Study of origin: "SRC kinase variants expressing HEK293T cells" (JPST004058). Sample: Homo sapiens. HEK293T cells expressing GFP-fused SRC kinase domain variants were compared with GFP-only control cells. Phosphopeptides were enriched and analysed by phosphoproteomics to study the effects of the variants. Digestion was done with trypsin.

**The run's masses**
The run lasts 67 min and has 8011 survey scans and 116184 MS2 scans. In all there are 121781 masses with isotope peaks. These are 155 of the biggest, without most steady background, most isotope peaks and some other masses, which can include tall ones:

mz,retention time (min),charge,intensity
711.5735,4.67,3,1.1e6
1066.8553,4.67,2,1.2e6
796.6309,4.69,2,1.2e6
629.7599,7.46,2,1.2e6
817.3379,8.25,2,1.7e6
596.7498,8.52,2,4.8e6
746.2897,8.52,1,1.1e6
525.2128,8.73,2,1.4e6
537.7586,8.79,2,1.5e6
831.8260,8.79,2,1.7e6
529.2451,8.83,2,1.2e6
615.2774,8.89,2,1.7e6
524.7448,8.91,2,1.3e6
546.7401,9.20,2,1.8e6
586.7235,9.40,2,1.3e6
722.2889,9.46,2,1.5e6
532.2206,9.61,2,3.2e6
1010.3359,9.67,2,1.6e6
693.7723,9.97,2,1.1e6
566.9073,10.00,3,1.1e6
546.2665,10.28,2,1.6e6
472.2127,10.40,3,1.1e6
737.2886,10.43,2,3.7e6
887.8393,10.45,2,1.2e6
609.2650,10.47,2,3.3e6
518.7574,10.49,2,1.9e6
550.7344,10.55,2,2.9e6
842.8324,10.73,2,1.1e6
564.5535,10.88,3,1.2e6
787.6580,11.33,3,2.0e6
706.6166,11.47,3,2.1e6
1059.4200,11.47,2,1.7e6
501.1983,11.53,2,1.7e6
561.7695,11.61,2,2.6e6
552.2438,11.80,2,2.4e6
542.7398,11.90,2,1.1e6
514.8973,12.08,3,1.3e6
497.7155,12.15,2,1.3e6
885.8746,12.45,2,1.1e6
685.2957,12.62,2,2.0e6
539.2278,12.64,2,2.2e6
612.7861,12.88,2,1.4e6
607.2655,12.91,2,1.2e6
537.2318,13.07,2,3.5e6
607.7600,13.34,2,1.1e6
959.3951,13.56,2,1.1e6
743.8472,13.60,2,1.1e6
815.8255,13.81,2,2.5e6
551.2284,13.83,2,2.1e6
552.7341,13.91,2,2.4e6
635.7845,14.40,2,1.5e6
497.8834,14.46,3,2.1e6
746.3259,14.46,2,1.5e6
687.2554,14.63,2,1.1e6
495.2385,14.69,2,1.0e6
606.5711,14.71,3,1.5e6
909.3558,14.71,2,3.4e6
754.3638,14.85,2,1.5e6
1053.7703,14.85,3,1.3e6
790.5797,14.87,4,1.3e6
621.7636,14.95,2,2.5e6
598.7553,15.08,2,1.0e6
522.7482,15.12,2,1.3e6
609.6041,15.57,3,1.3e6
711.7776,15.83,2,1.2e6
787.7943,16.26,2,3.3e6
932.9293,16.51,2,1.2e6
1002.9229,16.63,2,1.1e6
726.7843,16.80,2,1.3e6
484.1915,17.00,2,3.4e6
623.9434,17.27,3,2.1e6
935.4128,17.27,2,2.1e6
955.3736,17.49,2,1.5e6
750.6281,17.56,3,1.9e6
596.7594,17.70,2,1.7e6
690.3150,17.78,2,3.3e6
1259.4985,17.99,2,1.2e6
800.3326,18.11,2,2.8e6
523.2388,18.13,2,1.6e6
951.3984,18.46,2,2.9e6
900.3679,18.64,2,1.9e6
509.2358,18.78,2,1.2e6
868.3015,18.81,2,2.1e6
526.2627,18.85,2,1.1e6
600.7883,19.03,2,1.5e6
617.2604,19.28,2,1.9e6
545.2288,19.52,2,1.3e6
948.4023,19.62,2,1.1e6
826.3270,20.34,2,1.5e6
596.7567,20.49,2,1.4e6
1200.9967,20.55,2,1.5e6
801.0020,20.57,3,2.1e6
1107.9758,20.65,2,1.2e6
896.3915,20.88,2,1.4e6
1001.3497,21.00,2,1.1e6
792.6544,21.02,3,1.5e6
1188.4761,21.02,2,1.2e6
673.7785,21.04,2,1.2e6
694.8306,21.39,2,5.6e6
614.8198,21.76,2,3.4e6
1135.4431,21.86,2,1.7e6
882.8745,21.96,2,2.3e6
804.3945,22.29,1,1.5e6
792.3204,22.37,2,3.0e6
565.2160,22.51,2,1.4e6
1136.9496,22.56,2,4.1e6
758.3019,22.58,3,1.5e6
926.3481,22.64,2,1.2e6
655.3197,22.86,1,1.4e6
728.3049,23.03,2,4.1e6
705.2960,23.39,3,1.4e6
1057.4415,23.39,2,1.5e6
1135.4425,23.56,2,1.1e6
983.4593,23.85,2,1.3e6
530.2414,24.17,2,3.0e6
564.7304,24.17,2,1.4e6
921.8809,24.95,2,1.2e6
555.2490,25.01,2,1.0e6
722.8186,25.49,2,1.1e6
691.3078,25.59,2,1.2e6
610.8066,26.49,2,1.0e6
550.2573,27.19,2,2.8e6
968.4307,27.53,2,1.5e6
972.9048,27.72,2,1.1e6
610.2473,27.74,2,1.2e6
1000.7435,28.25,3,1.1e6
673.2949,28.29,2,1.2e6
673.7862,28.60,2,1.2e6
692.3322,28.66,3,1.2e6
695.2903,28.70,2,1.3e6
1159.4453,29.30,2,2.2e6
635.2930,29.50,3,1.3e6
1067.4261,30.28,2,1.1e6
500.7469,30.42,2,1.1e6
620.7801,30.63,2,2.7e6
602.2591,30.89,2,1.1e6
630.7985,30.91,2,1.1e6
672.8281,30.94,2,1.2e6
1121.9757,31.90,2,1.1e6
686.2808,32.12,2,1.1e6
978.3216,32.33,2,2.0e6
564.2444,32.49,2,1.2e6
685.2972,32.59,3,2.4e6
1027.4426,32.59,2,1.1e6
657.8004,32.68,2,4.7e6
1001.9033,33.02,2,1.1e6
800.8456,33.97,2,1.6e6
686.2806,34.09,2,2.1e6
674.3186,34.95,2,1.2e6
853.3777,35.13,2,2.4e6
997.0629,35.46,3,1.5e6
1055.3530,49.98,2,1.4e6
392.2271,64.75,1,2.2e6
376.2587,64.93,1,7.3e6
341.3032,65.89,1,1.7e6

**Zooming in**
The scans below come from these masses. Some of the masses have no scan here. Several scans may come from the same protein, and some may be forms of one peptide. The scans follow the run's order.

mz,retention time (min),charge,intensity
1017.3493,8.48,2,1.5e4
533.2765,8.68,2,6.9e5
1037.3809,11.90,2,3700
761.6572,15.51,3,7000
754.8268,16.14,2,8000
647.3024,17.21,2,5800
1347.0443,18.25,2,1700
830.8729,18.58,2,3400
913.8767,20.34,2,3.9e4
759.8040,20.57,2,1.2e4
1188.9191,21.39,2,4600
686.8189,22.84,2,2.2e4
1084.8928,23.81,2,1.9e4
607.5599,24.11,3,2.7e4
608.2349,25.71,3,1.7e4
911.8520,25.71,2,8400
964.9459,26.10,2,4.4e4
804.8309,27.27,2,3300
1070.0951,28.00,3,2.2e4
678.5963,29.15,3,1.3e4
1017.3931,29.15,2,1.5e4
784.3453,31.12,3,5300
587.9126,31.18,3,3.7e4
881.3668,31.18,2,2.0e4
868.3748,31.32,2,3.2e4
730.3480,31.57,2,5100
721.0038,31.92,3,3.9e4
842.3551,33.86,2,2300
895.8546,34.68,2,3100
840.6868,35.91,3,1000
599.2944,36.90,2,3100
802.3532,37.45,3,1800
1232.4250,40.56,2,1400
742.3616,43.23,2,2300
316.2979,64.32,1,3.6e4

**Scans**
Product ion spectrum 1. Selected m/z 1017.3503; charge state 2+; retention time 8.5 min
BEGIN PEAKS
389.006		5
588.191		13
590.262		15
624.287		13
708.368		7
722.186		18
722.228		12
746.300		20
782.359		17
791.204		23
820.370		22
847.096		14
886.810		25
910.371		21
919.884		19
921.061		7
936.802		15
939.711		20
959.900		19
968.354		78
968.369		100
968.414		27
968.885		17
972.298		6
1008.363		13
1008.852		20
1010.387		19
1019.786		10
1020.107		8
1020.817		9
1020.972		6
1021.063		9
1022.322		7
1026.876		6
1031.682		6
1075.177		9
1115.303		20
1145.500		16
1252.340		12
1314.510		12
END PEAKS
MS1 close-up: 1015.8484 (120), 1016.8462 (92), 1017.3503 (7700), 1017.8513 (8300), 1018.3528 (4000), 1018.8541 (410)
Proposed sequence: RGSS[+79.9663]SS[+79.9663]S[+79.9663]PEHSASSDSTK
Match confidence: very low
Alternative assignments: RGS[+79.9663]SSS[+79.9663]S[+79.9663]PEHSASSDSTK - very low; RGS[+79.9663]S[+79.9663]SSS[+79.9663]PEHSASSDSTK - very low; RGSS[+79.9663]S[+79.9663]SS[+79.9663]PEHSASSDSTK - very low
Positional isomers that this scan does not fully resolve.
Protein: Ubiquitin carboxyl-terminal hydrolase 36 (USP36, Q9P275), if the peptide is right
Interpreted peaks for the leading candidate:
ion	m/z
y(6)	624.287
b(6)	722.186
y(8)	782.359
b(7)-H3PO4	791.204
prec-H3PO4 2+	968.354
prec-NH3 2+	1008.852
b(9)	1115.303
y(11)	1145.500
b(10)	1252.340

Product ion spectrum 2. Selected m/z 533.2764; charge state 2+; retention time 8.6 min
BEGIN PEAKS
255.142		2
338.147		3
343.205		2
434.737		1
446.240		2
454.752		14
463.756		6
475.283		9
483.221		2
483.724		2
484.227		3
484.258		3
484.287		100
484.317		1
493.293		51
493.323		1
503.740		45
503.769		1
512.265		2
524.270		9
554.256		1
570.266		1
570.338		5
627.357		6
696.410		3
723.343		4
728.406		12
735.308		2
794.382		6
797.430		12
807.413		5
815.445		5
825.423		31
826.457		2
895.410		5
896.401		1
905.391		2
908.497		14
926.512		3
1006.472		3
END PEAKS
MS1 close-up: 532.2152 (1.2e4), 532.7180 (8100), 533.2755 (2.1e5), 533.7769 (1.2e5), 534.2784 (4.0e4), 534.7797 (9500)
Proposed sequence: RQGDHLSPGV
Match confidence: low
Alternative assignments: -
Protein: Zinc finger protein 101 (ZNF101, Q8IZC7), if the peptide is right
Interpreted peaks:
ion	m/z
prec-H2O 2+	524.270
b(7)	794.382

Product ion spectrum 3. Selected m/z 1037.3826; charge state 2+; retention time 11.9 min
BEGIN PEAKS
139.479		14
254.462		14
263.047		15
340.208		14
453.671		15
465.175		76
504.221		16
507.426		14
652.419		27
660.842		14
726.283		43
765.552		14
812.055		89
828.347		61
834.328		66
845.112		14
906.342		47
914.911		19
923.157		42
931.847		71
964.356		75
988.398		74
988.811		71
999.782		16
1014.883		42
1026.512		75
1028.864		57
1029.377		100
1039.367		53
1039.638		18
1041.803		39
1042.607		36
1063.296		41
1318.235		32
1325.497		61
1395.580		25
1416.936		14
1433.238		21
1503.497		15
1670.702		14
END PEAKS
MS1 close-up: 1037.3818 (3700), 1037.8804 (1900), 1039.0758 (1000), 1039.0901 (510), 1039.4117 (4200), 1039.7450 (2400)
Proposed sequence: no peptide assigned

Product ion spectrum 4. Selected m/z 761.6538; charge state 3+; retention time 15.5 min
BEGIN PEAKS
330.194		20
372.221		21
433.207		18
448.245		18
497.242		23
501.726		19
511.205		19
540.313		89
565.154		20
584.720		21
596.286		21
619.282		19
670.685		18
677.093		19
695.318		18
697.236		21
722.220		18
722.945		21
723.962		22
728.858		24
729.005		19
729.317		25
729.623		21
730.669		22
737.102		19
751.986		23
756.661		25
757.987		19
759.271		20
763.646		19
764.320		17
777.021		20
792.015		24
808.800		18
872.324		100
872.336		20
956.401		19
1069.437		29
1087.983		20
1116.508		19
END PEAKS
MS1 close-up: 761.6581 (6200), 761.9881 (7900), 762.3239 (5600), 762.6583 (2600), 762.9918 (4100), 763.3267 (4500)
Proposed sequence: RQGSEHTY[+79.9663]ESC[+57.0215]GDGVPAPQK
Match confidence: low
Alternative assignments: -
Protein: Ubiquitin carboxyl-terminal hydrolase 36 (USP36, Q9P275), if the peptide is right
Interpreted peaks:
ion	m/z
y(3)	372.221
y(5)	540.313
b(9) 2+	584.720
b(6)	695.318
b(15) 2+	872.324

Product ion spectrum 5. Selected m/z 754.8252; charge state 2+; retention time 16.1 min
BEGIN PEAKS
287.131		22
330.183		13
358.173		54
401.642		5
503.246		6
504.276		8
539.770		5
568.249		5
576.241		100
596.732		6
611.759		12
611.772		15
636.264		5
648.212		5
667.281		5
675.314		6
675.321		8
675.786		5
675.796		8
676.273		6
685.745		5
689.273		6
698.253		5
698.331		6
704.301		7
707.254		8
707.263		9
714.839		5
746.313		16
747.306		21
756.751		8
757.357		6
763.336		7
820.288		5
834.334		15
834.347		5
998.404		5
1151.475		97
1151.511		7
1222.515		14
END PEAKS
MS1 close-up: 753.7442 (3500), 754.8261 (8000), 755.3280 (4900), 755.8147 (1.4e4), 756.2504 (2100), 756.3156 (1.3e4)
Proposed sequence: TGQAPGYSY[+79.9663]TAANK
Match confidence: very high
Alternative assignments: -
Protein: Cytochrome c (CYCS, P99999)
Interpreted peaks:
ion	m/z
b(3)	287.131
b(4)	358.173
y(5)	504.276
y(10) 2+	576.241
y(11) 2+	611.759
y(12)-NH3 2+	667.281
b(7)	675.314
y(12) 2+	675.786
y(13) 2+	704.301
prec-NH3 2+	746.313
y(6)	747.306
y(7)	834.334
y(10)	1151.475
y(11)	1222.515

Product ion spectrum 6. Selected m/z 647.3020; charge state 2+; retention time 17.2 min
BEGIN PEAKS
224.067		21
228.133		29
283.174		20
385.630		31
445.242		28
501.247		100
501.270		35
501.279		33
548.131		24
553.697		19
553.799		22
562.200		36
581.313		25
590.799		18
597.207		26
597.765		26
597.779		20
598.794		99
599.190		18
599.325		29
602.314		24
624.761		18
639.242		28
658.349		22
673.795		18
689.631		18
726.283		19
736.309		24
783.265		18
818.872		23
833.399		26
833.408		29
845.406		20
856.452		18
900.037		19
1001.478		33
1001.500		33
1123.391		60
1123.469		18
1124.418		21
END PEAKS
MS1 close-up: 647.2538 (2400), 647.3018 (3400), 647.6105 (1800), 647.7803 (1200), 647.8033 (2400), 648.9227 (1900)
Proposed sequence: YEPAAVSEQGDK
Match confidence: low
Alternative assignments: -
Protein: Sodium/potassium-transporting ATPase subunit alpha-1 (ATP1A1, P05023), if the peptide is right
Interpreted peaks:
ion	m/z
y(10) 2+	501.247
y(8)	833.399
y(10)	1001.500

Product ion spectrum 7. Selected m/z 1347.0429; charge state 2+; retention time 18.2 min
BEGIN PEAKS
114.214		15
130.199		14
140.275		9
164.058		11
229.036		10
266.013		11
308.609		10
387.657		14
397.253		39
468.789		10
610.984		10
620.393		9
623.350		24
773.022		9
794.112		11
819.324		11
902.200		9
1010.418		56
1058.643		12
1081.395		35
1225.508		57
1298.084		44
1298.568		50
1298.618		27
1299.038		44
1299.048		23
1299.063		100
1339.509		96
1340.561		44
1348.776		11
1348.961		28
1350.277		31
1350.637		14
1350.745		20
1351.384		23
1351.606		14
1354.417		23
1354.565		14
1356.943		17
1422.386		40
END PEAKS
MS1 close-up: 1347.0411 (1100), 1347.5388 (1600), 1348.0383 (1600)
Proposed sequence: not identified

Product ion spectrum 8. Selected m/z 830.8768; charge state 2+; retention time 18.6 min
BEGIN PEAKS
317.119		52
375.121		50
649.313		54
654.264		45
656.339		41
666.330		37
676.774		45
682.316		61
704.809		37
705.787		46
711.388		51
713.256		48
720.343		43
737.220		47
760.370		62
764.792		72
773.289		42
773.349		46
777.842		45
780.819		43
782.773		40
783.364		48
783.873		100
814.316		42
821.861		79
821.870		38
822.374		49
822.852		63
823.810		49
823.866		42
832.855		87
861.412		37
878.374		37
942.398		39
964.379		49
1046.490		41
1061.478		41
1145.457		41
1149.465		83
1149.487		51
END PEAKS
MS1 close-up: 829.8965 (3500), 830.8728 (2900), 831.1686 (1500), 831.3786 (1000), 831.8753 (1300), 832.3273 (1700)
Proposed sequence: PVSSAASVY[+79.9663]AGAGGSGSR
Match confidence: very low
Alternative assignments: PVSS[+79.9663]AASVYAGAGGSGSR - very low; PVSSAAS[+79.9663]VYAGAGGSGSR - very low; PVS[+79.9663]SAASVYAGAGGSGSR - very low
Positional isomers that this scan does not fully resolve.
Protein: Keratin, type I cytoskeletal 18 (KRT18, P05783) (or a close relative), if the peptide is right
Interpreted peaks for the leading candidate:
ion	m/z
y(17)-H2O 2+	773.349
prec-H2O 2+	821.861
b(9)	942.398

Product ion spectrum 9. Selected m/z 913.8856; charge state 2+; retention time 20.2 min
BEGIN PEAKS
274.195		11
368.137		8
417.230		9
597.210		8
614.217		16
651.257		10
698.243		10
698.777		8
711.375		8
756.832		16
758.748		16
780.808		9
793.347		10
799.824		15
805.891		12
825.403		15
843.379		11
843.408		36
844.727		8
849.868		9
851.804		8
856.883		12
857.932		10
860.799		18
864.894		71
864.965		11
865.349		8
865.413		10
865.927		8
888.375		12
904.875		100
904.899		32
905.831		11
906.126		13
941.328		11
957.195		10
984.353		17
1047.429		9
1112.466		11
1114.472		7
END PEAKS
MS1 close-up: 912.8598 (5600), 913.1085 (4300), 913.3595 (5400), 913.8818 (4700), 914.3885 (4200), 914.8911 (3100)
Proposed sequence: EVKEEIDPDEEES[+79.9663]AK
Match confidence: low
Alternative assignments: -
Protein: Ribosome biogenesis protein BMS1 homolog (BMS1, Q14692), if the peptide is right
Interpreted peaks:
ion	m/z
y(13) 2+	799.824
b(7)-H2O	825.403
b(7)	843.408
prec-H3PO4 2+	864.894
prec-H2O 2+	904.875
y(8)	984.353
y(10)-H3PO4	1114.472

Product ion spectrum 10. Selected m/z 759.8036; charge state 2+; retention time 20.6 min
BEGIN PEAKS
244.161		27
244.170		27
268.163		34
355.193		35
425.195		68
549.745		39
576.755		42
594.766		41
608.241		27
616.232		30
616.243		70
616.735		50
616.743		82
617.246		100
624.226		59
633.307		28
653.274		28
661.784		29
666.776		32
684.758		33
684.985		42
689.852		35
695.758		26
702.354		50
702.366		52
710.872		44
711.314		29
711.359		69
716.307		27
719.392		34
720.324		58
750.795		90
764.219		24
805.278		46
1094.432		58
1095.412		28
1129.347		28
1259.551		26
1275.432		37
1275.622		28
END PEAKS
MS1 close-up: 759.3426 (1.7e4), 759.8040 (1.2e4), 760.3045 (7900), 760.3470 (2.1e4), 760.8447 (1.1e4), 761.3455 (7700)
Proposed sequence: TWHHY[+79.9663]VY[+79.9663]QPK
Match confidence: high
Alternative assignments: -
Protein: Zinc finger protein 608 (ZNF608, Q9ULD9)
Interpreted peaks:
ion	m/z
y(2)	244.170
y(3)-NH3	355.193
b(3)	425.195
y(8) 2+	616.243
y(8) 2+ M+1	616.743
y(8) 2+ M+2	617.246
prec-H2O 2+	750.795
b(5)	805.278
y(7)	1094.432
b(7)-H2O	1129.347
b(8)	1275.432

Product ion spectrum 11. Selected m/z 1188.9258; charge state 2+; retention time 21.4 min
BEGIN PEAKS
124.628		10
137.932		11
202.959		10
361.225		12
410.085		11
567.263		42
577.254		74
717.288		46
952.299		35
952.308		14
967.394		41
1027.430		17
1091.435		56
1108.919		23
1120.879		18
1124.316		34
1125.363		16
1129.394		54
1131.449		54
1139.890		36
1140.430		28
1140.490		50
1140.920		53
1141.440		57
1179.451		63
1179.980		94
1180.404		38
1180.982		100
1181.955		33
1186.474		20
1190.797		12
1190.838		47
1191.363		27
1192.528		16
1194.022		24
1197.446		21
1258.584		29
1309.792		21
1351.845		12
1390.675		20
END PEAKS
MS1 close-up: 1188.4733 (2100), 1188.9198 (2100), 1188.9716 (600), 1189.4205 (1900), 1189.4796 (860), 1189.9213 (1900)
Proposed sequence: HS[+79.9663]C[+57.0215]SPMGDGDPEAMEES[+79.9663]PRK
Match confidence: low
Alternative assignments: HSC[+57.0215]S[+79.9663]PMGDGDPEAMEES[+79.9663]PRK - very low
Positional isomers that this scan does not fully resolve.
Protein: Ubiquitin carboxyl-terminal hydrolase 36 (USP36, Q9P275), if the peptide is right
Interpreted peaks for the leading candidate:
ion	m/z
y(4)	567.263
y(8)	1027.430
b(10)	1124.316
prec-NH3 2+	1180.404

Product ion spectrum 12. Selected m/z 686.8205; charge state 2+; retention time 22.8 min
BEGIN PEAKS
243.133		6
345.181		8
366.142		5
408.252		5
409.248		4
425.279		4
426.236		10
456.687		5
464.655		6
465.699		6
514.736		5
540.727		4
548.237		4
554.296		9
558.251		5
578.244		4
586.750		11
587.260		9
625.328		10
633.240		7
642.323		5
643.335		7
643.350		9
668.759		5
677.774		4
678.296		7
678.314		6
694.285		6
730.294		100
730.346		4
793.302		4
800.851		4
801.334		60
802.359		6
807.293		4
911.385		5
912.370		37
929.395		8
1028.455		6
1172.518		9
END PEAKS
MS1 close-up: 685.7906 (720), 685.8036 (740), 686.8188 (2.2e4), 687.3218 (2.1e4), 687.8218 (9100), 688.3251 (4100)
Proposed sequence: SLGSVQAPSY[+79.9663]GAR
Match confidence: very high
Alternative assignments: -
Protein: Keratin, type I cytoskeletal 18 (KRT18, P05783) (or a close relative)
Interpreted peaks:
ion	m/z
b(4)	345.181
b(5)-H2O	426.236
y(8)-NH3 2+	456.687
y(9) 2+	514.736
b(6)-H2O	554.296
y(10) 2+	558.251
y(11)-NH3 2+	578.244
b(7)-H2O	625.328
y(5)	633.240
b(7)	643.335
prec-NH3 2+	678.296
y(6)	730.294
y(7)	801.334
y(8)-H2O	911.385
y(8)-NH3	912.370
y(8)	929.395
y(9)	1028.455
y(11)	1172.518

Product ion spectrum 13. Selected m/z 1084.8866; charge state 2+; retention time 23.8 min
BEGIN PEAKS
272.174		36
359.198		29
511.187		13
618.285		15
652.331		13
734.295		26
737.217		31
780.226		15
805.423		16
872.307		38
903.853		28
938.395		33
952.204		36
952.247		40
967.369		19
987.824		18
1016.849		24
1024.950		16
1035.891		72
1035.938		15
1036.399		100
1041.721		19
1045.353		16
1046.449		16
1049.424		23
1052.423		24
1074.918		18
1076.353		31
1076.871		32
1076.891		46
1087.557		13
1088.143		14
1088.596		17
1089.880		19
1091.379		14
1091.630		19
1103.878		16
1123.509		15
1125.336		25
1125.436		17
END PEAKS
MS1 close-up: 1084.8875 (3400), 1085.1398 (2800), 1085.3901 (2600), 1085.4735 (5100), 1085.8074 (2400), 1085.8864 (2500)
Proposed sequence: HSC[+57.0215]SPMGDGDPEAMEES[+79.9663]PR
Match confidence: low
Alternative assignments: HSC[+57.0215]S[+79.9663]PMGDGDPEAMEESPR - very low
Positional isomers that this scan does not fully resolve.
Protein: Ubiquitin carboxyl-terminal hydrolase 36 (USP36, Q9P275), if the peptide is right
Interpreted peaks for the leading candidate:
ion	m/z
y(2)	272.174
b(8)	872.307
y(18)-H3PO4 2+	967.369
prec-H3PO4 2+	1035.891
prec-H3PO4 2+ M+1	1036.399
y(9)	1125.436

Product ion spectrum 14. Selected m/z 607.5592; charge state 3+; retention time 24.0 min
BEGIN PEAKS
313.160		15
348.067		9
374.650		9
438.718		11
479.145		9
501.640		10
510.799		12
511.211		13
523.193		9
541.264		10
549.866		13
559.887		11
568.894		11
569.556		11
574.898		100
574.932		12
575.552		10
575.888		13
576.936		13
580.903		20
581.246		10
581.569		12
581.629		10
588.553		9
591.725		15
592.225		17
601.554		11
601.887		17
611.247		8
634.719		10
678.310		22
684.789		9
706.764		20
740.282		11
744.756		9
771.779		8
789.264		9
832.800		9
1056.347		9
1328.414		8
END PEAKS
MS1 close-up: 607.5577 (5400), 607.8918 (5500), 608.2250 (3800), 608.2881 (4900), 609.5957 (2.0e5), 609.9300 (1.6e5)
Proposed sequence: SRS[+79.9663]PMHY[+79.9663]MY[+79.9663]RPR
Match confidence: moderate
Alternative assignments: -
Protein: Zinc finger protein 638 (ZNF638, Q14966), if the peptide is right
Interpreted peaks:
ion	m/z
b(3)-H3PO4	313.160
y(6) 2+	523.193
b(5)-H3PO4	541.264
prec-H3PO4 3+	574.898
y(7) 2+	591.725
y(7) 2+ M+1	592.225
prec-H2O 3+	601.554
prec-NH3 3+	601.887
b(6)-H3PO4	678.310
y(10)-H3PO4 2+	740.282
y(10) 2+	789.264

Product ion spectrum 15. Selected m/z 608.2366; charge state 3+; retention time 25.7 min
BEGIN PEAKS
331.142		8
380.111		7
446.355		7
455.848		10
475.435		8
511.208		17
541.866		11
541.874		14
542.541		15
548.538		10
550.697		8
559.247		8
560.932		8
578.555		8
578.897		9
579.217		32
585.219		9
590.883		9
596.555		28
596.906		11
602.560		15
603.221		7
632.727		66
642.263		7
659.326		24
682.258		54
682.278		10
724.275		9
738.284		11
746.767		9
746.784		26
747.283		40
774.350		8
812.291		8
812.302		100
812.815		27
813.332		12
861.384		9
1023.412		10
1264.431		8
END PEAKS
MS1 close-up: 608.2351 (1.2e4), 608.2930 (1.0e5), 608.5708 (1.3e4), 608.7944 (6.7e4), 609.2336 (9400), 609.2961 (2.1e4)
Proposed sequence: AQMEVY[+79.9663]C[+57.0215]SDFHAER
Match confidence: very high
Alternative assignments: -
Protein: Optineurin (OPTN, Q96CV9)
Interpreted peaks:
ion	m/z
b(3)	331.142
y(8) 2+	511.208
y(12) 3+	541.866
b(5)	559.247
prec-NH3 3+	602.560
y(9) 2+	632.727
y(5)	659.326
y(10) 2+	682.258
y(11) 2+	746.784
y(11) 2+ M+1	747.283
y(6)	774.350
y(12) 2+	812.302
y(7)	861.384
y(9)	1264.431

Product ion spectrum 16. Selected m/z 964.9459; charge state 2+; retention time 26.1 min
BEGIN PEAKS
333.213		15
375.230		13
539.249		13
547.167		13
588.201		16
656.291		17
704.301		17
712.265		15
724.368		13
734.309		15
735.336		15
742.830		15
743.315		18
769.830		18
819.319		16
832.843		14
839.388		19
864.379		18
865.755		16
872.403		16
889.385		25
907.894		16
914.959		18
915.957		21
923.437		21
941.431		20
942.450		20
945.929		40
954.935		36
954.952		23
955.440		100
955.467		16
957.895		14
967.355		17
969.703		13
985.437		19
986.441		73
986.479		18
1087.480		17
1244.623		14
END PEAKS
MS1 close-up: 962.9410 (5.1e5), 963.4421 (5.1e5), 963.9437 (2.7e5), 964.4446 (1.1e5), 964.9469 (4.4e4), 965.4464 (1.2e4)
Proposed sequence: no peptide assigned

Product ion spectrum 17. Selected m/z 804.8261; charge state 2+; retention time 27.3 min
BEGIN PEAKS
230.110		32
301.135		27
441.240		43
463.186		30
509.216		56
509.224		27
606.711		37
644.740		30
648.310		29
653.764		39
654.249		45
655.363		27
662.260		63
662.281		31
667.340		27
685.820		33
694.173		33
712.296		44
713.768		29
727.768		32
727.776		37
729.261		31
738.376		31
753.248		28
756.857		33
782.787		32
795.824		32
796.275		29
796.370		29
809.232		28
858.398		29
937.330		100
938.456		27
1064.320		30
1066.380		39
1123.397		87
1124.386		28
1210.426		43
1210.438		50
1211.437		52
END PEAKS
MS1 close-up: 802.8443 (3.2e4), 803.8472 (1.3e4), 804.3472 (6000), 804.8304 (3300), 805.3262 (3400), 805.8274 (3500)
Proposed sequence: ADVLSGENAY[+79.9663]MC[+57.0215]AK
Match confidence: high
Alternative assignments: -
Protein: Ubiquitin carboxyl-terminal hydrolase 36 (USP36, Q9P275)
Interpreted peaks:
ion	m/z
y(4)	509.224
y(11) 2+	662.260
prec-H2O 2+	795.824
y(7)	937.330
y(8)	1066.380
y(9)	1123.397
y(10)	1210.426
y(10) M+1	1211.437

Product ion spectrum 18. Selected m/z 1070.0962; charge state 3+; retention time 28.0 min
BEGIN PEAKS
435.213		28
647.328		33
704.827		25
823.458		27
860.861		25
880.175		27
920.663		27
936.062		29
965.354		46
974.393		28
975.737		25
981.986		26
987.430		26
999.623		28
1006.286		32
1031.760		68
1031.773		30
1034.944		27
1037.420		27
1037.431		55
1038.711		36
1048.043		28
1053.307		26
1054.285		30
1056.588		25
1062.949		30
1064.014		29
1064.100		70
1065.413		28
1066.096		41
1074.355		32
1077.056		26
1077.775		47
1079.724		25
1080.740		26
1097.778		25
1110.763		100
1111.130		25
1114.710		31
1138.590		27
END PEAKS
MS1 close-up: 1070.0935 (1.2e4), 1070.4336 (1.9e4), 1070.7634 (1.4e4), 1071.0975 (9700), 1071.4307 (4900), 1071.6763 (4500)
Proposed sequence: unidentified

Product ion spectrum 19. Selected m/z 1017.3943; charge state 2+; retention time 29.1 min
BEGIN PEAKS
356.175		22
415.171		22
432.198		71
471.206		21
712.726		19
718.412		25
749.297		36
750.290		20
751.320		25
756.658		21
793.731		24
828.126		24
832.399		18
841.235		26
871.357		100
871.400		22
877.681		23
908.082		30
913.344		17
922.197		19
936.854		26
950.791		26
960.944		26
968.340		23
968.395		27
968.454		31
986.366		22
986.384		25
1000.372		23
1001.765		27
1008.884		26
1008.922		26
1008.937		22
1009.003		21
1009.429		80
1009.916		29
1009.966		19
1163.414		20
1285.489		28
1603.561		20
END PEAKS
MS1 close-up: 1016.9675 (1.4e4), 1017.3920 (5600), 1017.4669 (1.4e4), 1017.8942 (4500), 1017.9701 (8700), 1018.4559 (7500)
Proposed sequence: AHFDYDPSDDPY[+79.9663]VPC[+57.0215]R
Match confidence: high
Alternative assignments: -
Protein: Protein PALS1 (PALS1, Q8N3R9)
Interpreted peaks:
ion	m/z
b(3)	356.175
y(3)-NH3	415.171
y(3)	432.198
b(4)	471.206
b(6)	749.297
y(6)	871.357
y(14) 2+	913.344
prec-H3PO4 2+	968.395
y(7)	986.384
prec-NH3 2+	1008.884
b(10)	1163.414
y(10)	1285.489

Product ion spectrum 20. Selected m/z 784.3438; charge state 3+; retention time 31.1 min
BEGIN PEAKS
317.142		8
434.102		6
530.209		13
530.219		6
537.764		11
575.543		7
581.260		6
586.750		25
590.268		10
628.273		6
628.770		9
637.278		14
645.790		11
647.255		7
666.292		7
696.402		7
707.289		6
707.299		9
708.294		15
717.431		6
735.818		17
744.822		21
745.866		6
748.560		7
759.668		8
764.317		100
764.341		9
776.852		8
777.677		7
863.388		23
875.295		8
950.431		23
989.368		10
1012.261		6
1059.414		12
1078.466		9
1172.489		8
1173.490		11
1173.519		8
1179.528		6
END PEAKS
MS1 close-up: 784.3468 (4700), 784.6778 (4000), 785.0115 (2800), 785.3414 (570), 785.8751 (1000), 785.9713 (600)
Proposed sequence: DHT[+79.9663]PSQELALTQSVGGDSSADR
Match confidence: moderate
Alternative assignments: DHTPS[+79.9663]QELALTQSVGGDSSADR - very low
Positional isomers that this scan does not fully resolve.
Protein: N(6)-adenosine-methyltransferase catalytic subunit METTL3 (METTL3, Q86U44)
Interpreted peaks for the leading candidate:
ion	m/z
b(3)	434.102
b(9) 2+	530.209
b(10)-H3PO4 2+	537.764
y(12)-H2O 2+	581.260
b(10) 2+	586.750
y(12) 2+	590.268
b(11)-H2O 2+	628.273
b(11)-NH3 2+	628.770
b(11) 2+	637.278
y(7)	707.299
b(13)-H2O 2+	735.818
b(13) 2+	744.822
y(8)	764.317
y(9)	863.388
b(7)	875.295
y(10)	950.431
b(9)	1059.414
y(11)	1078.466
b(10)	1172.489
b(10) M+1	1173.490
y(12)	1179.528

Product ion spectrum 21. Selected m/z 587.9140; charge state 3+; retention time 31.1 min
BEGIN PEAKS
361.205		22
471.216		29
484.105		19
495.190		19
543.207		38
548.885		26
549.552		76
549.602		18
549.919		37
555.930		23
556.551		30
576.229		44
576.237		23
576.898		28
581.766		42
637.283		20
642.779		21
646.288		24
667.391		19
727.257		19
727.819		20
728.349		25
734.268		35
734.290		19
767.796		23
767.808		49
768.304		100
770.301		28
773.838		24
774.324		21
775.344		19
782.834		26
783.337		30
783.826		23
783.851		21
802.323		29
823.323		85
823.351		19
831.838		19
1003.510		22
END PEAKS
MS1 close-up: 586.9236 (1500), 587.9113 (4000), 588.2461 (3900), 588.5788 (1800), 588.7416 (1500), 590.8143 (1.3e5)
Proposed sequence: VQY[+79.9663]EGFRPGMY[+79.9663]VR
Match confidence: high
Alternative assignments: -
Protein: Ribosome biogenesis protein BMS1 homolog (BMS1, Q14692)
Interpreted peaks:
ion	m/z
y(9) 2+	581.766
y(10)-H2O 2+	637.283
y(10) 2+	646.288
y(11) 2+	767.796
y(6)	802.323
y(12)-NH3 2+	823.323
y(12) 2+	831.838

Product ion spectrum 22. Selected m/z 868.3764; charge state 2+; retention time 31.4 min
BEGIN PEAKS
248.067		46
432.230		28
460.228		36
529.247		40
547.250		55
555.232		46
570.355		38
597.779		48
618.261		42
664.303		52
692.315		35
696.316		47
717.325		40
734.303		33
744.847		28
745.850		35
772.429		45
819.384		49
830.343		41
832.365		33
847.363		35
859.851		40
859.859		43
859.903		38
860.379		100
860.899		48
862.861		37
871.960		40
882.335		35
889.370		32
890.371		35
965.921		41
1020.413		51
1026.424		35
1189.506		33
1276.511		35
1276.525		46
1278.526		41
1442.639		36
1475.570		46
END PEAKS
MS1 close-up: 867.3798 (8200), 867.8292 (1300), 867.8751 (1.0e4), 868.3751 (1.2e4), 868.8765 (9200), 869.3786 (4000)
Proposed sequence: C[+57.0215]SIVSYHGN[+0.9840]VLY[+79.9663]DK
Match confidence: low
Alternative assignments: -
Protein: Apoptosis-enhancing nuclease (AEN, Q8WTP8), if the peptide is right
Interpreted peaks:
ion	m/z
b(2)	248.067
a(4)	432.230
b(4)	460.228
b(5)-H2O	529.247
b(5)	547.250
y(4)	618.261
b(6)-H2O	692.315
y(5)	717.325
y(12) 2+	744.847
prec-H3PO4 2+	819.384
y(6)	832.365
b(7)	847.363
prec-NH3 2+	859.859
y(7)	889.370
y(7) M+1	890.371
y(8)	1026.424
y(9)	1189.506
y(10)	1276.525

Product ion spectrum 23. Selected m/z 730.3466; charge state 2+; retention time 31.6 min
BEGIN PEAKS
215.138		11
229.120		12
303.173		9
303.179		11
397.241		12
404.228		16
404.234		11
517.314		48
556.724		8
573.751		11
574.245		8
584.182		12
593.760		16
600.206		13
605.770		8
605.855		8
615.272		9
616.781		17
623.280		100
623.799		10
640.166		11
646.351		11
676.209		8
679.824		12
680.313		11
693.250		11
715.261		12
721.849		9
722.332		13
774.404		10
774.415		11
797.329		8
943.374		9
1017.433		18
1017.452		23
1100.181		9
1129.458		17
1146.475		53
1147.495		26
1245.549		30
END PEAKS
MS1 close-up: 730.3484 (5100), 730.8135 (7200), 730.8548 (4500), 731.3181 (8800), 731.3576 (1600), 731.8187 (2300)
Proposed sequence: TLVEY[+79.9663]QELTGAR
Match confidence: very high
Alternative assignments: -
Protein: RNA-binding protein Nova-1 (NOVA1, P51513) (or a close relative)
Interpreted peaks:
ion	m/z
b(2)	215.138
int(VE)	229.120
y(3)	303.179
y(4)	404.228
y(5)	517.314
y(9) 2+	573.751
int(VEY[+79.9663]Q)	600.206
y(10) 2+	623.280
y(6)	646.351
y(11) 2+	679.824
y(7)	774.415
b(7)	943.374
y(8)	1017.433
y(9)-NH3	1129.458
y(9)	1146.475
y(10)	1245.549

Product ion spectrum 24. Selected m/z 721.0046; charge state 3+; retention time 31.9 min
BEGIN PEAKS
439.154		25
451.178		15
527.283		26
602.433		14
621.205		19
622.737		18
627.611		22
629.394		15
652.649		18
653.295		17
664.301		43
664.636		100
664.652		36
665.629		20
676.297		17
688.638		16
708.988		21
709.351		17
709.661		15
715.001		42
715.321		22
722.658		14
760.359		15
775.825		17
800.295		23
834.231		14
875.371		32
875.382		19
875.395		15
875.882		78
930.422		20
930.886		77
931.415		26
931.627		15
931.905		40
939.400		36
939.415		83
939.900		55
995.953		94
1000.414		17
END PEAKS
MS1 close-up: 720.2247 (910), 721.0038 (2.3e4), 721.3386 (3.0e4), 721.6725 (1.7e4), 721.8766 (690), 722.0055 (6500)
Proposed sequence: GLLQDDAHPTLVTY[+79.9663]ADHSK
Match confidence: high
Alternative assignments: -
Protein: N(6)-adenosine-methyltransferase catalytic subunit METTL3 (METTL3, Q86U44)
Interpreted peaks:
ion	m/z
y(7) 2+	451.178
b(5)	527.283
y(17) 3+	664.301
y(17) 3+ M+1	664.636
prec-H2O 3+	715.001
prec-NH3 3+	715.321
y(13) 2+	760.359
y(6)	800.295
y(15) 2+	875.382
b(9)-NH3	930.422
y(16)-NH3 2+	930.886
y(16) 2+	939.400
y(16) 2+ M+1	939.900
y(17) 2+	995.953
y(8)	1000.414

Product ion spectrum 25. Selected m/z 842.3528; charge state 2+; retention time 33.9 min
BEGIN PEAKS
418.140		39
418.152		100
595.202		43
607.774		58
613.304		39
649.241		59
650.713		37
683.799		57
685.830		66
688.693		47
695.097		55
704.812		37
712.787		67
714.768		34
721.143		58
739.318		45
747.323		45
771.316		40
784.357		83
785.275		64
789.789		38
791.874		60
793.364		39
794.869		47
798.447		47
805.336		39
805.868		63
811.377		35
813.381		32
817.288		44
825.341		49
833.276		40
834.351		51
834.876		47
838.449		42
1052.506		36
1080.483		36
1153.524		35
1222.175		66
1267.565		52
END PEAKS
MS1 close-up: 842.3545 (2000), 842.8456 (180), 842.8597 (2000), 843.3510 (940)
Proposed sequence: Y[+79.9663]IRPEMPIADY[+79.9663]R
Match confidence: high
Alternative assignments: -
Protein: Apoptosis-enhancing nuclease (AEN, Q8WTP8)
Interpreted peaks:
ion	m/z
y(2)	418.152
b(5)	739.318
prec-H3PO4 2+	793.364
a(8)	1052.506
b(8)	1080.483

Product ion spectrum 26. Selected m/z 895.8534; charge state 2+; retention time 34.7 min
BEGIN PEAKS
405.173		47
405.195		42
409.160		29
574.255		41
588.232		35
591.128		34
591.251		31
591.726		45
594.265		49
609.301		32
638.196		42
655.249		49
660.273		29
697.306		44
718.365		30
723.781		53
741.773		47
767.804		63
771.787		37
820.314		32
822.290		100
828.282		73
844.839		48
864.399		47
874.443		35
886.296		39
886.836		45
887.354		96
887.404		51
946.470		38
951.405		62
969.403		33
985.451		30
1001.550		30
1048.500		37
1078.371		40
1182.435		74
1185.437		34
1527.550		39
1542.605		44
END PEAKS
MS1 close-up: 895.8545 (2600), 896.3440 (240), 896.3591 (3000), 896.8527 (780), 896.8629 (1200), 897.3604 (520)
Proposed sequence: TFC[+57.0215]SLSC[+57.0215]LSSY[+79.9663]EEK
Match confidence: moderate
Alternative assignments: TFC[+57.0215]SLSC[+57.0215]LSS[+79.9663]YEEK - very low
Positional isomers that this scan does not fully resolve.
Protein: Zinc finger MYM-type protein 1 (ZMYM1, Q5SVZ6)
Interpreted peaks for the leading candidate:
ion	m/z
y(3)	405.195
b(3)	409.160
b(5)-H2O	591.251
y(9) 2+	591.726
y(12) 2+	771.787
y(6)	822.290
prec-H2O 2+	886.836
prec-NH3 2+	887.354
b(8)-H2O	951.405
b(8)	969.403
y(8)-NH3	1078.371
y(9)	1182.435
y(12)	1542.605

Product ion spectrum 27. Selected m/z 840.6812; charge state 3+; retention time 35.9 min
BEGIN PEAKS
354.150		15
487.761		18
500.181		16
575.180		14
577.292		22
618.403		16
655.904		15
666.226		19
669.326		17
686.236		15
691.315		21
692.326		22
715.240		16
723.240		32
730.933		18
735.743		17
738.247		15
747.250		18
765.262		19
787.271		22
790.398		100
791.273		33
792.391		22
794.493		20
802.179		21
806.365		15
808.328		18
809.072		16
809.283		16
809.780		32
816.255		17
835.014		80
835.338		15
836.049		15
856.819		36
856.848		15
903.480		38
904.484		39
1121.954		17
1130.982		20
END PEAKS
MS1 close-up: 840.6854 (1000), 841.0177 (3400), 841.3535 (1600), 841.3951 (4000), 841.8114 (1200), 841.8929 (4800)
Proposed sequence: EMEQNNGHY[+79.9663]FDTAIVNSDLDK
Match confidence: high
Alternative assignments: -
Protein: Protein PALS1 (PALS1, Q8N3R9)
Interpreted peaks:
ion	m/z
y(9) 2+	487.761
b(4)-H2O	500.181
y(5)	577.292
y(12) 2+	669.326
y(6)	691.315
b(11) 2+	723.240
b(12)-NH3 2+	765.262
y(7)	790.398
b(13) 2+	809.283
prec-NH3 3+	835.014
b(14)-H2O 2+	856.819
y(8)	903.480
y(8) M+1	904.484
y(19)-NH3 2+	1121.954

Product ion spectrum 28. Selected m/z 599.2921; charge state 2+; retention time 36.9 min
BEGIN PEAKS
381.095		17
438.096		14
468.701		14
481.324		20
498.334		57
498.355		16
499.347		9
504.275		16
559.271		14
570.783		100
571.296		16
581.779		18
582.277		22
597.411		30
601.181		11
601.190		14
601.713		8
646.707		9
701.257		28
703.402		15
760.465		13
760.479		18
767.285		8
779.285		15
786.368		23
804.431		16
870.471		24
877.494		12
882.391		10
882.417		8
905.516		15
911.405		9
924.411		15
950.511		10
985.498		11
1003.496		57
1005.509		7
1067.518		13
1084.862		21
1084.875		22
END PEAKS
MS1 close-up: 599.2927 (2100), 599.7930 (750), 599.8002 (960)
Proposed sequence: GHY[+79.9663]YVPLLR
Match confidence: high
Alternative assignments: GHYY[+79.9663]VPLLR - very low
Positional isomers that this scan does not fully resolve.
Protein: Ankyrin repeat and LEM domain-containing protein 2 (ANKLE2, Q86XL3)
Interpreted peaks for the leading candidate:
ion	m/z
y(4)	498.334
y(8) 2+	570.783
y(5)	597.411
b(4)	601.181
y(6)	760.465
b(6)-H2O	779.285
y(7)	1003.496

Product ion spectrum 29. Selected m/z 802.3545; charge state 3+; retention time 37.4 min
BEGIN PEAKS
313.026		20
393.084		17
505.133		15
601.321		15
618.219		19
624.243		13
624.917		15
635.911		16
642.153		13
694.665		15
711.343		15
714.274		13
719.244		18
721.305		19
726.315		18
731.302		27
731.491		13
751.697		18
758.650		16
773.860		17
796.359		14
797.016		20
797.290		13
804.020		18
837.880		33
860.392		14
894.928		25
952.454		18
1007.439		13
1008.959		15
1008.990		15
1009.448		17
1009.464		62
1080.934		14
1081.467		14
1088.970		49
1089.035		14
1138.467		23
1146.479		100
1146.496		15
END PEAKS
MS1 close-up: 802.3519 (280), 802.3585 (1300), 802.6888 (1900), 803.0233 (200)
Proposed sequence: IDC[+57.0215]DNLEQY[+79.9663]FIQQGGGPDKK
Match confidence: high
Alternative assignments: -
Protein: ATP-dependent RNA helicase DDX1 (DDX1, Q92499)
Interpreted peaks:
ion	m/z
int(DC[+57.0215]DN)	505.133
b(5)	618.219
b(6)-NH3	714.274
y(18) 3+	726.315
b(6)	731.302
y(14) 2+	837.880
y(17) 2+	1008.959
y(18) 2+	1088.970
y(19) 2+	1146.479

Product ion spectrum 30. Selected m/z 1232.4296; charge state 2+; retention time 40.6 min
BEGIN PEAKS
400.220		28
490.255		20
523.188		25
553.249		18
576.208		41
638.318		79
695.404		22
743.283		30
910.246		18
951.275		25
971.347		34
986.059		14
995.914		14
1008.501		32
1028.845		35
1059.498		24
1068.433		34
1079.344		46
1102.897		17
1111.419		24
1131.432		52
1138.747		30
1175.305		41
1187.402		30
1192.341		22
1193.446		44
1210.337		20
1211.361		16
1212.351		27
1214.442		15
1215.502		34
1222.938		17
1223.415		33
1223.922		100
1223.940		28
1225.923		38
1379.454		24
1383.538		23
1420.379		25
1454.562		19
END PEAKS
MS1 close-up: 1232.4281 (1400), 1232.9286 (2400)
Proposed sequence: EMFDAEY[+79.9663]DEGESTY[+79.9663]FDDLK
Match confidence: low
Alternative assignments: EMFDAEY[+79.9663]DEGEST[+79.9663]YFDDLK - very low; EMFDAEY[+79.9663]DEGES[+79.9663]TYFDDLK - very low
Positional isomers that this scan does not fully resolve.
Protein: Ribosome biogenesis protein BMS1 homolog (BMS1, Q14692)
Interpreted peaks for the leading candidate:
ion	m/z
y(4)	490.255
b(4)	523.188
b(5)-H2O	576.208
y(15) 2+	971.347
y(16) 2+	1028.845
y(8)	1068.433
b(9)-H2O	1192.341
prec-H2O 2+	1223.415
prec-NH3 2+	1223.922
y(11)	1383.538

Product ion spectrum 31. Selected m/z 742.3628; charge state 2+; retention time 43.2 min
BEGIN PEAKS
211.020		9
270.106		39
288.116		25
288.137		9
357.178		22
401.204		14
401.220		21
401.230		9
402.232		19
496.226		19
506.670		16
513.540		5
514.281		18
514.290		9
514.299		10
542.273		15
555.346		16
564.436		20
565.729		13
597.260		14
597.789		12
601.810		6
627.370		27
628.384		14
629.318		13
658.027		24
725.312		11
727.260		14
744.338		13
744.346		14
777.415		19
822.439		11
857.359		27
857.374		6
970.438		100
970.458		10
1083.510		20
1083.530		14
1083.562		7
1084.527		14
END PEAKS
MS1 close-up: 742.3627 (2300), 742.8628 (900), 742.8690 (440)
Proposed sequence: DTALLLDPNIY[+79.9663]R
Match confidence: high
Alternative assignments: -
Protein: Zinc finger protein AEBP2 (AEBP2, Q6ZN18)
Interpreted peaks:
ion	m/z
b(3)-H2O	270.106
b(3)	288.116
b(4)	401.204
b(5)	514.290
y(8) 2+	542.273
b(6)	627.370
y(5)-NH3	725.312
y(6)	857.359
y(7)	970.438
y(8)	1083.530
y(8) M+1	1084.527

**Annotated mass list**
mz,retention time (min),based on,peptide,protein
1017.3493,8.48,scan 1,RGSS[+79.9663]SS[+79.9663]S[+79.9663]PEHSASSDSTK (only a guess),"USP36, if the peptide is right"
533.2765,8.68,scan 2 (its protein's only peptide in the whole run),RQGDHLSPGV (uncertain),"ZNF101, if the peptide is right (rests on one peptide)"
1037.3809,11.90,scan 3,no label,-
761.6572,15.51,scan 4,RQGSEHTY[+79.9663]ESC[+57.0215]GDGVPAPQK (uncertain),"USP36, if the peptide is right"
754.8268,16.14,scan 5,TGQAPGYSY[+79.9663]TAANK,CYCS
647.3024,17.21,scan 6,YEPAAVSEQGDK (uncertain),"ATP1A1, if the peptide is right"
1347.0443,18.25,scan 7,no label,-
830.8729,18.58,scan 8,PVSSAASVY[+79.9663]AGAGGSGSR (only a guess),"KRT18 (or a close relative), if the peptide is right"
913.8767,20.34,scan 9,EVKEEIDPDEEES[+79.9663]AK (uncertain),"BMS1, if the peptide is right"
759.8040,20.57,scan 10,TWHHY[+79.9663]VY[+79.9663]QPK,ZNF608
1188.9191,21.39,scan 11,HS[+79.9663]C[+57.0215]SPMGDGDPEAMEES[+79.9663]PRK (only a guess),"USP36, if the peptide is right"
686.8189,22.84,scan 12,SLGSVQAPSY[+79.9663]GAR,KRT18 (or a close relative)
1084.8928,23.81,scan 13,HSC[+57.0215]SPMGDGDPEAMEES[+79.9663]PR (uncertain),"USP36, if the peptide is right"
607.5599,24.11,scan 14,SRS[+79.9663]PMHY[+79.9663]MY[+79.9663]RPR (uncertain),"ZNF638, if the peptide is right"
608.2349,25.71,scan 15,AQMEVY[+79.9663]C[+57.0215]SDFHAER,OPTN
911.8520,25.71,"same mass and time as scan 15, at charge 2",AQMEVY[+79.9663]C[+57.0215]SDFHAER,OPTN
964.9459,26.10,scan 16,no label,-
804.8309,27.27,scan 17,ADVLSGENAY[+79.9663]MC[+57.0215]AK,USP36
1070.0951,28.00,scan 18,no label,-
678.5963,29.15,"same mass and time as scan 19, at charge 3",AHFDYDPSDDPY[+79.9663]VPC[+57.0215]R,PALS1
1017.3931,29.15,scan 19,AHFDYDPSDDPY[+79.9663]VPC[+57.0215]R,PALS1
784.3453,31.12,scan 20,DHT[+79.9663]PSQELALTQSVGGDSSADR (site uncertain),METTL3
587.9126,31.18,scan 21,VQY[+79.9663]EGFRPGMY[+79.9663]VR,BMS1
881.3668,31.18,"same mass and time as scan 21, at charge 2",VQY[+79.9663]EGFRPGMY[+79.9663]VR,BMS1
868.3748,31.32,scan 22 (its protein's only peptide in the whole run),C[+57.0215]SIVSYHGN[+0.9840]VLY[+79.9663]DK (only a guess),"AEN, if the peptide is right (rests on one peptide)"
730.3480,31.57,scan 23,TLVEY[+79.9663]QELTGAR,NOVA1 (or a close relative)
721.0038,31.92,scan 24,GLLQDDAHPTLVTY[+79.9663]ADHSK,METTL3
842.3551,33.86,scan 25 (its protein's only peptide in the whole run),Y[+79.9663]IRPEMPIADY[+79.9663]R,AEN (rests on one peptide)
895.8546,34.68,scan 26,TFC[+57.0215]SLSC[+57.0215]LSSY[+79.9663]EEK (site uncertain),ZMYM1
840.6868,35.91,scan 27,EMEQNNGHY[+79.9663]FDTAIVNSDLDK,PALS1
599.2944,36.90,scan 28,GHY[+79.9663]YVPLLR (site uncertain),ANKLE2
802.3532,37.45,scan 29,IDC[+57.0215]DNLEQY[+79.9663]FIQQGGGPDKK,DDX1
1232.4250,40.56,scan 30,EMFDAEY[+79.9663]DEGESTY[+79.9663]FDDLK (site uncertain),BMS1
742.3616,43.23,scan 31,DTALLLDPNIY[+79.9663]R,AEBP2
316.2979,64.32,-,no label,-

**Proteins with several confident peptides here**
- Scans 19 and 27: 2 peptides of Protein PALS1 (PALS1, Q8N3R9). These scans cover residues 352-367 and 630-650 of its 675 residues.
- Scans 20 and 24: 2 peptides of N(6)-adenosine-methyltransferase catalytic subunit METTL3 (METTL3, Q86U44). These scans cover residues 134-152 and 346-367 of its 580 residues.
- Scans 21 and 30: 2 peptides of Ribosome biogenesis protein BMS1 homolog (BMS1, Q14692). These scans cover residues 834-852 and 875-887 of its 1282 residues. Scan 9 may belong here too.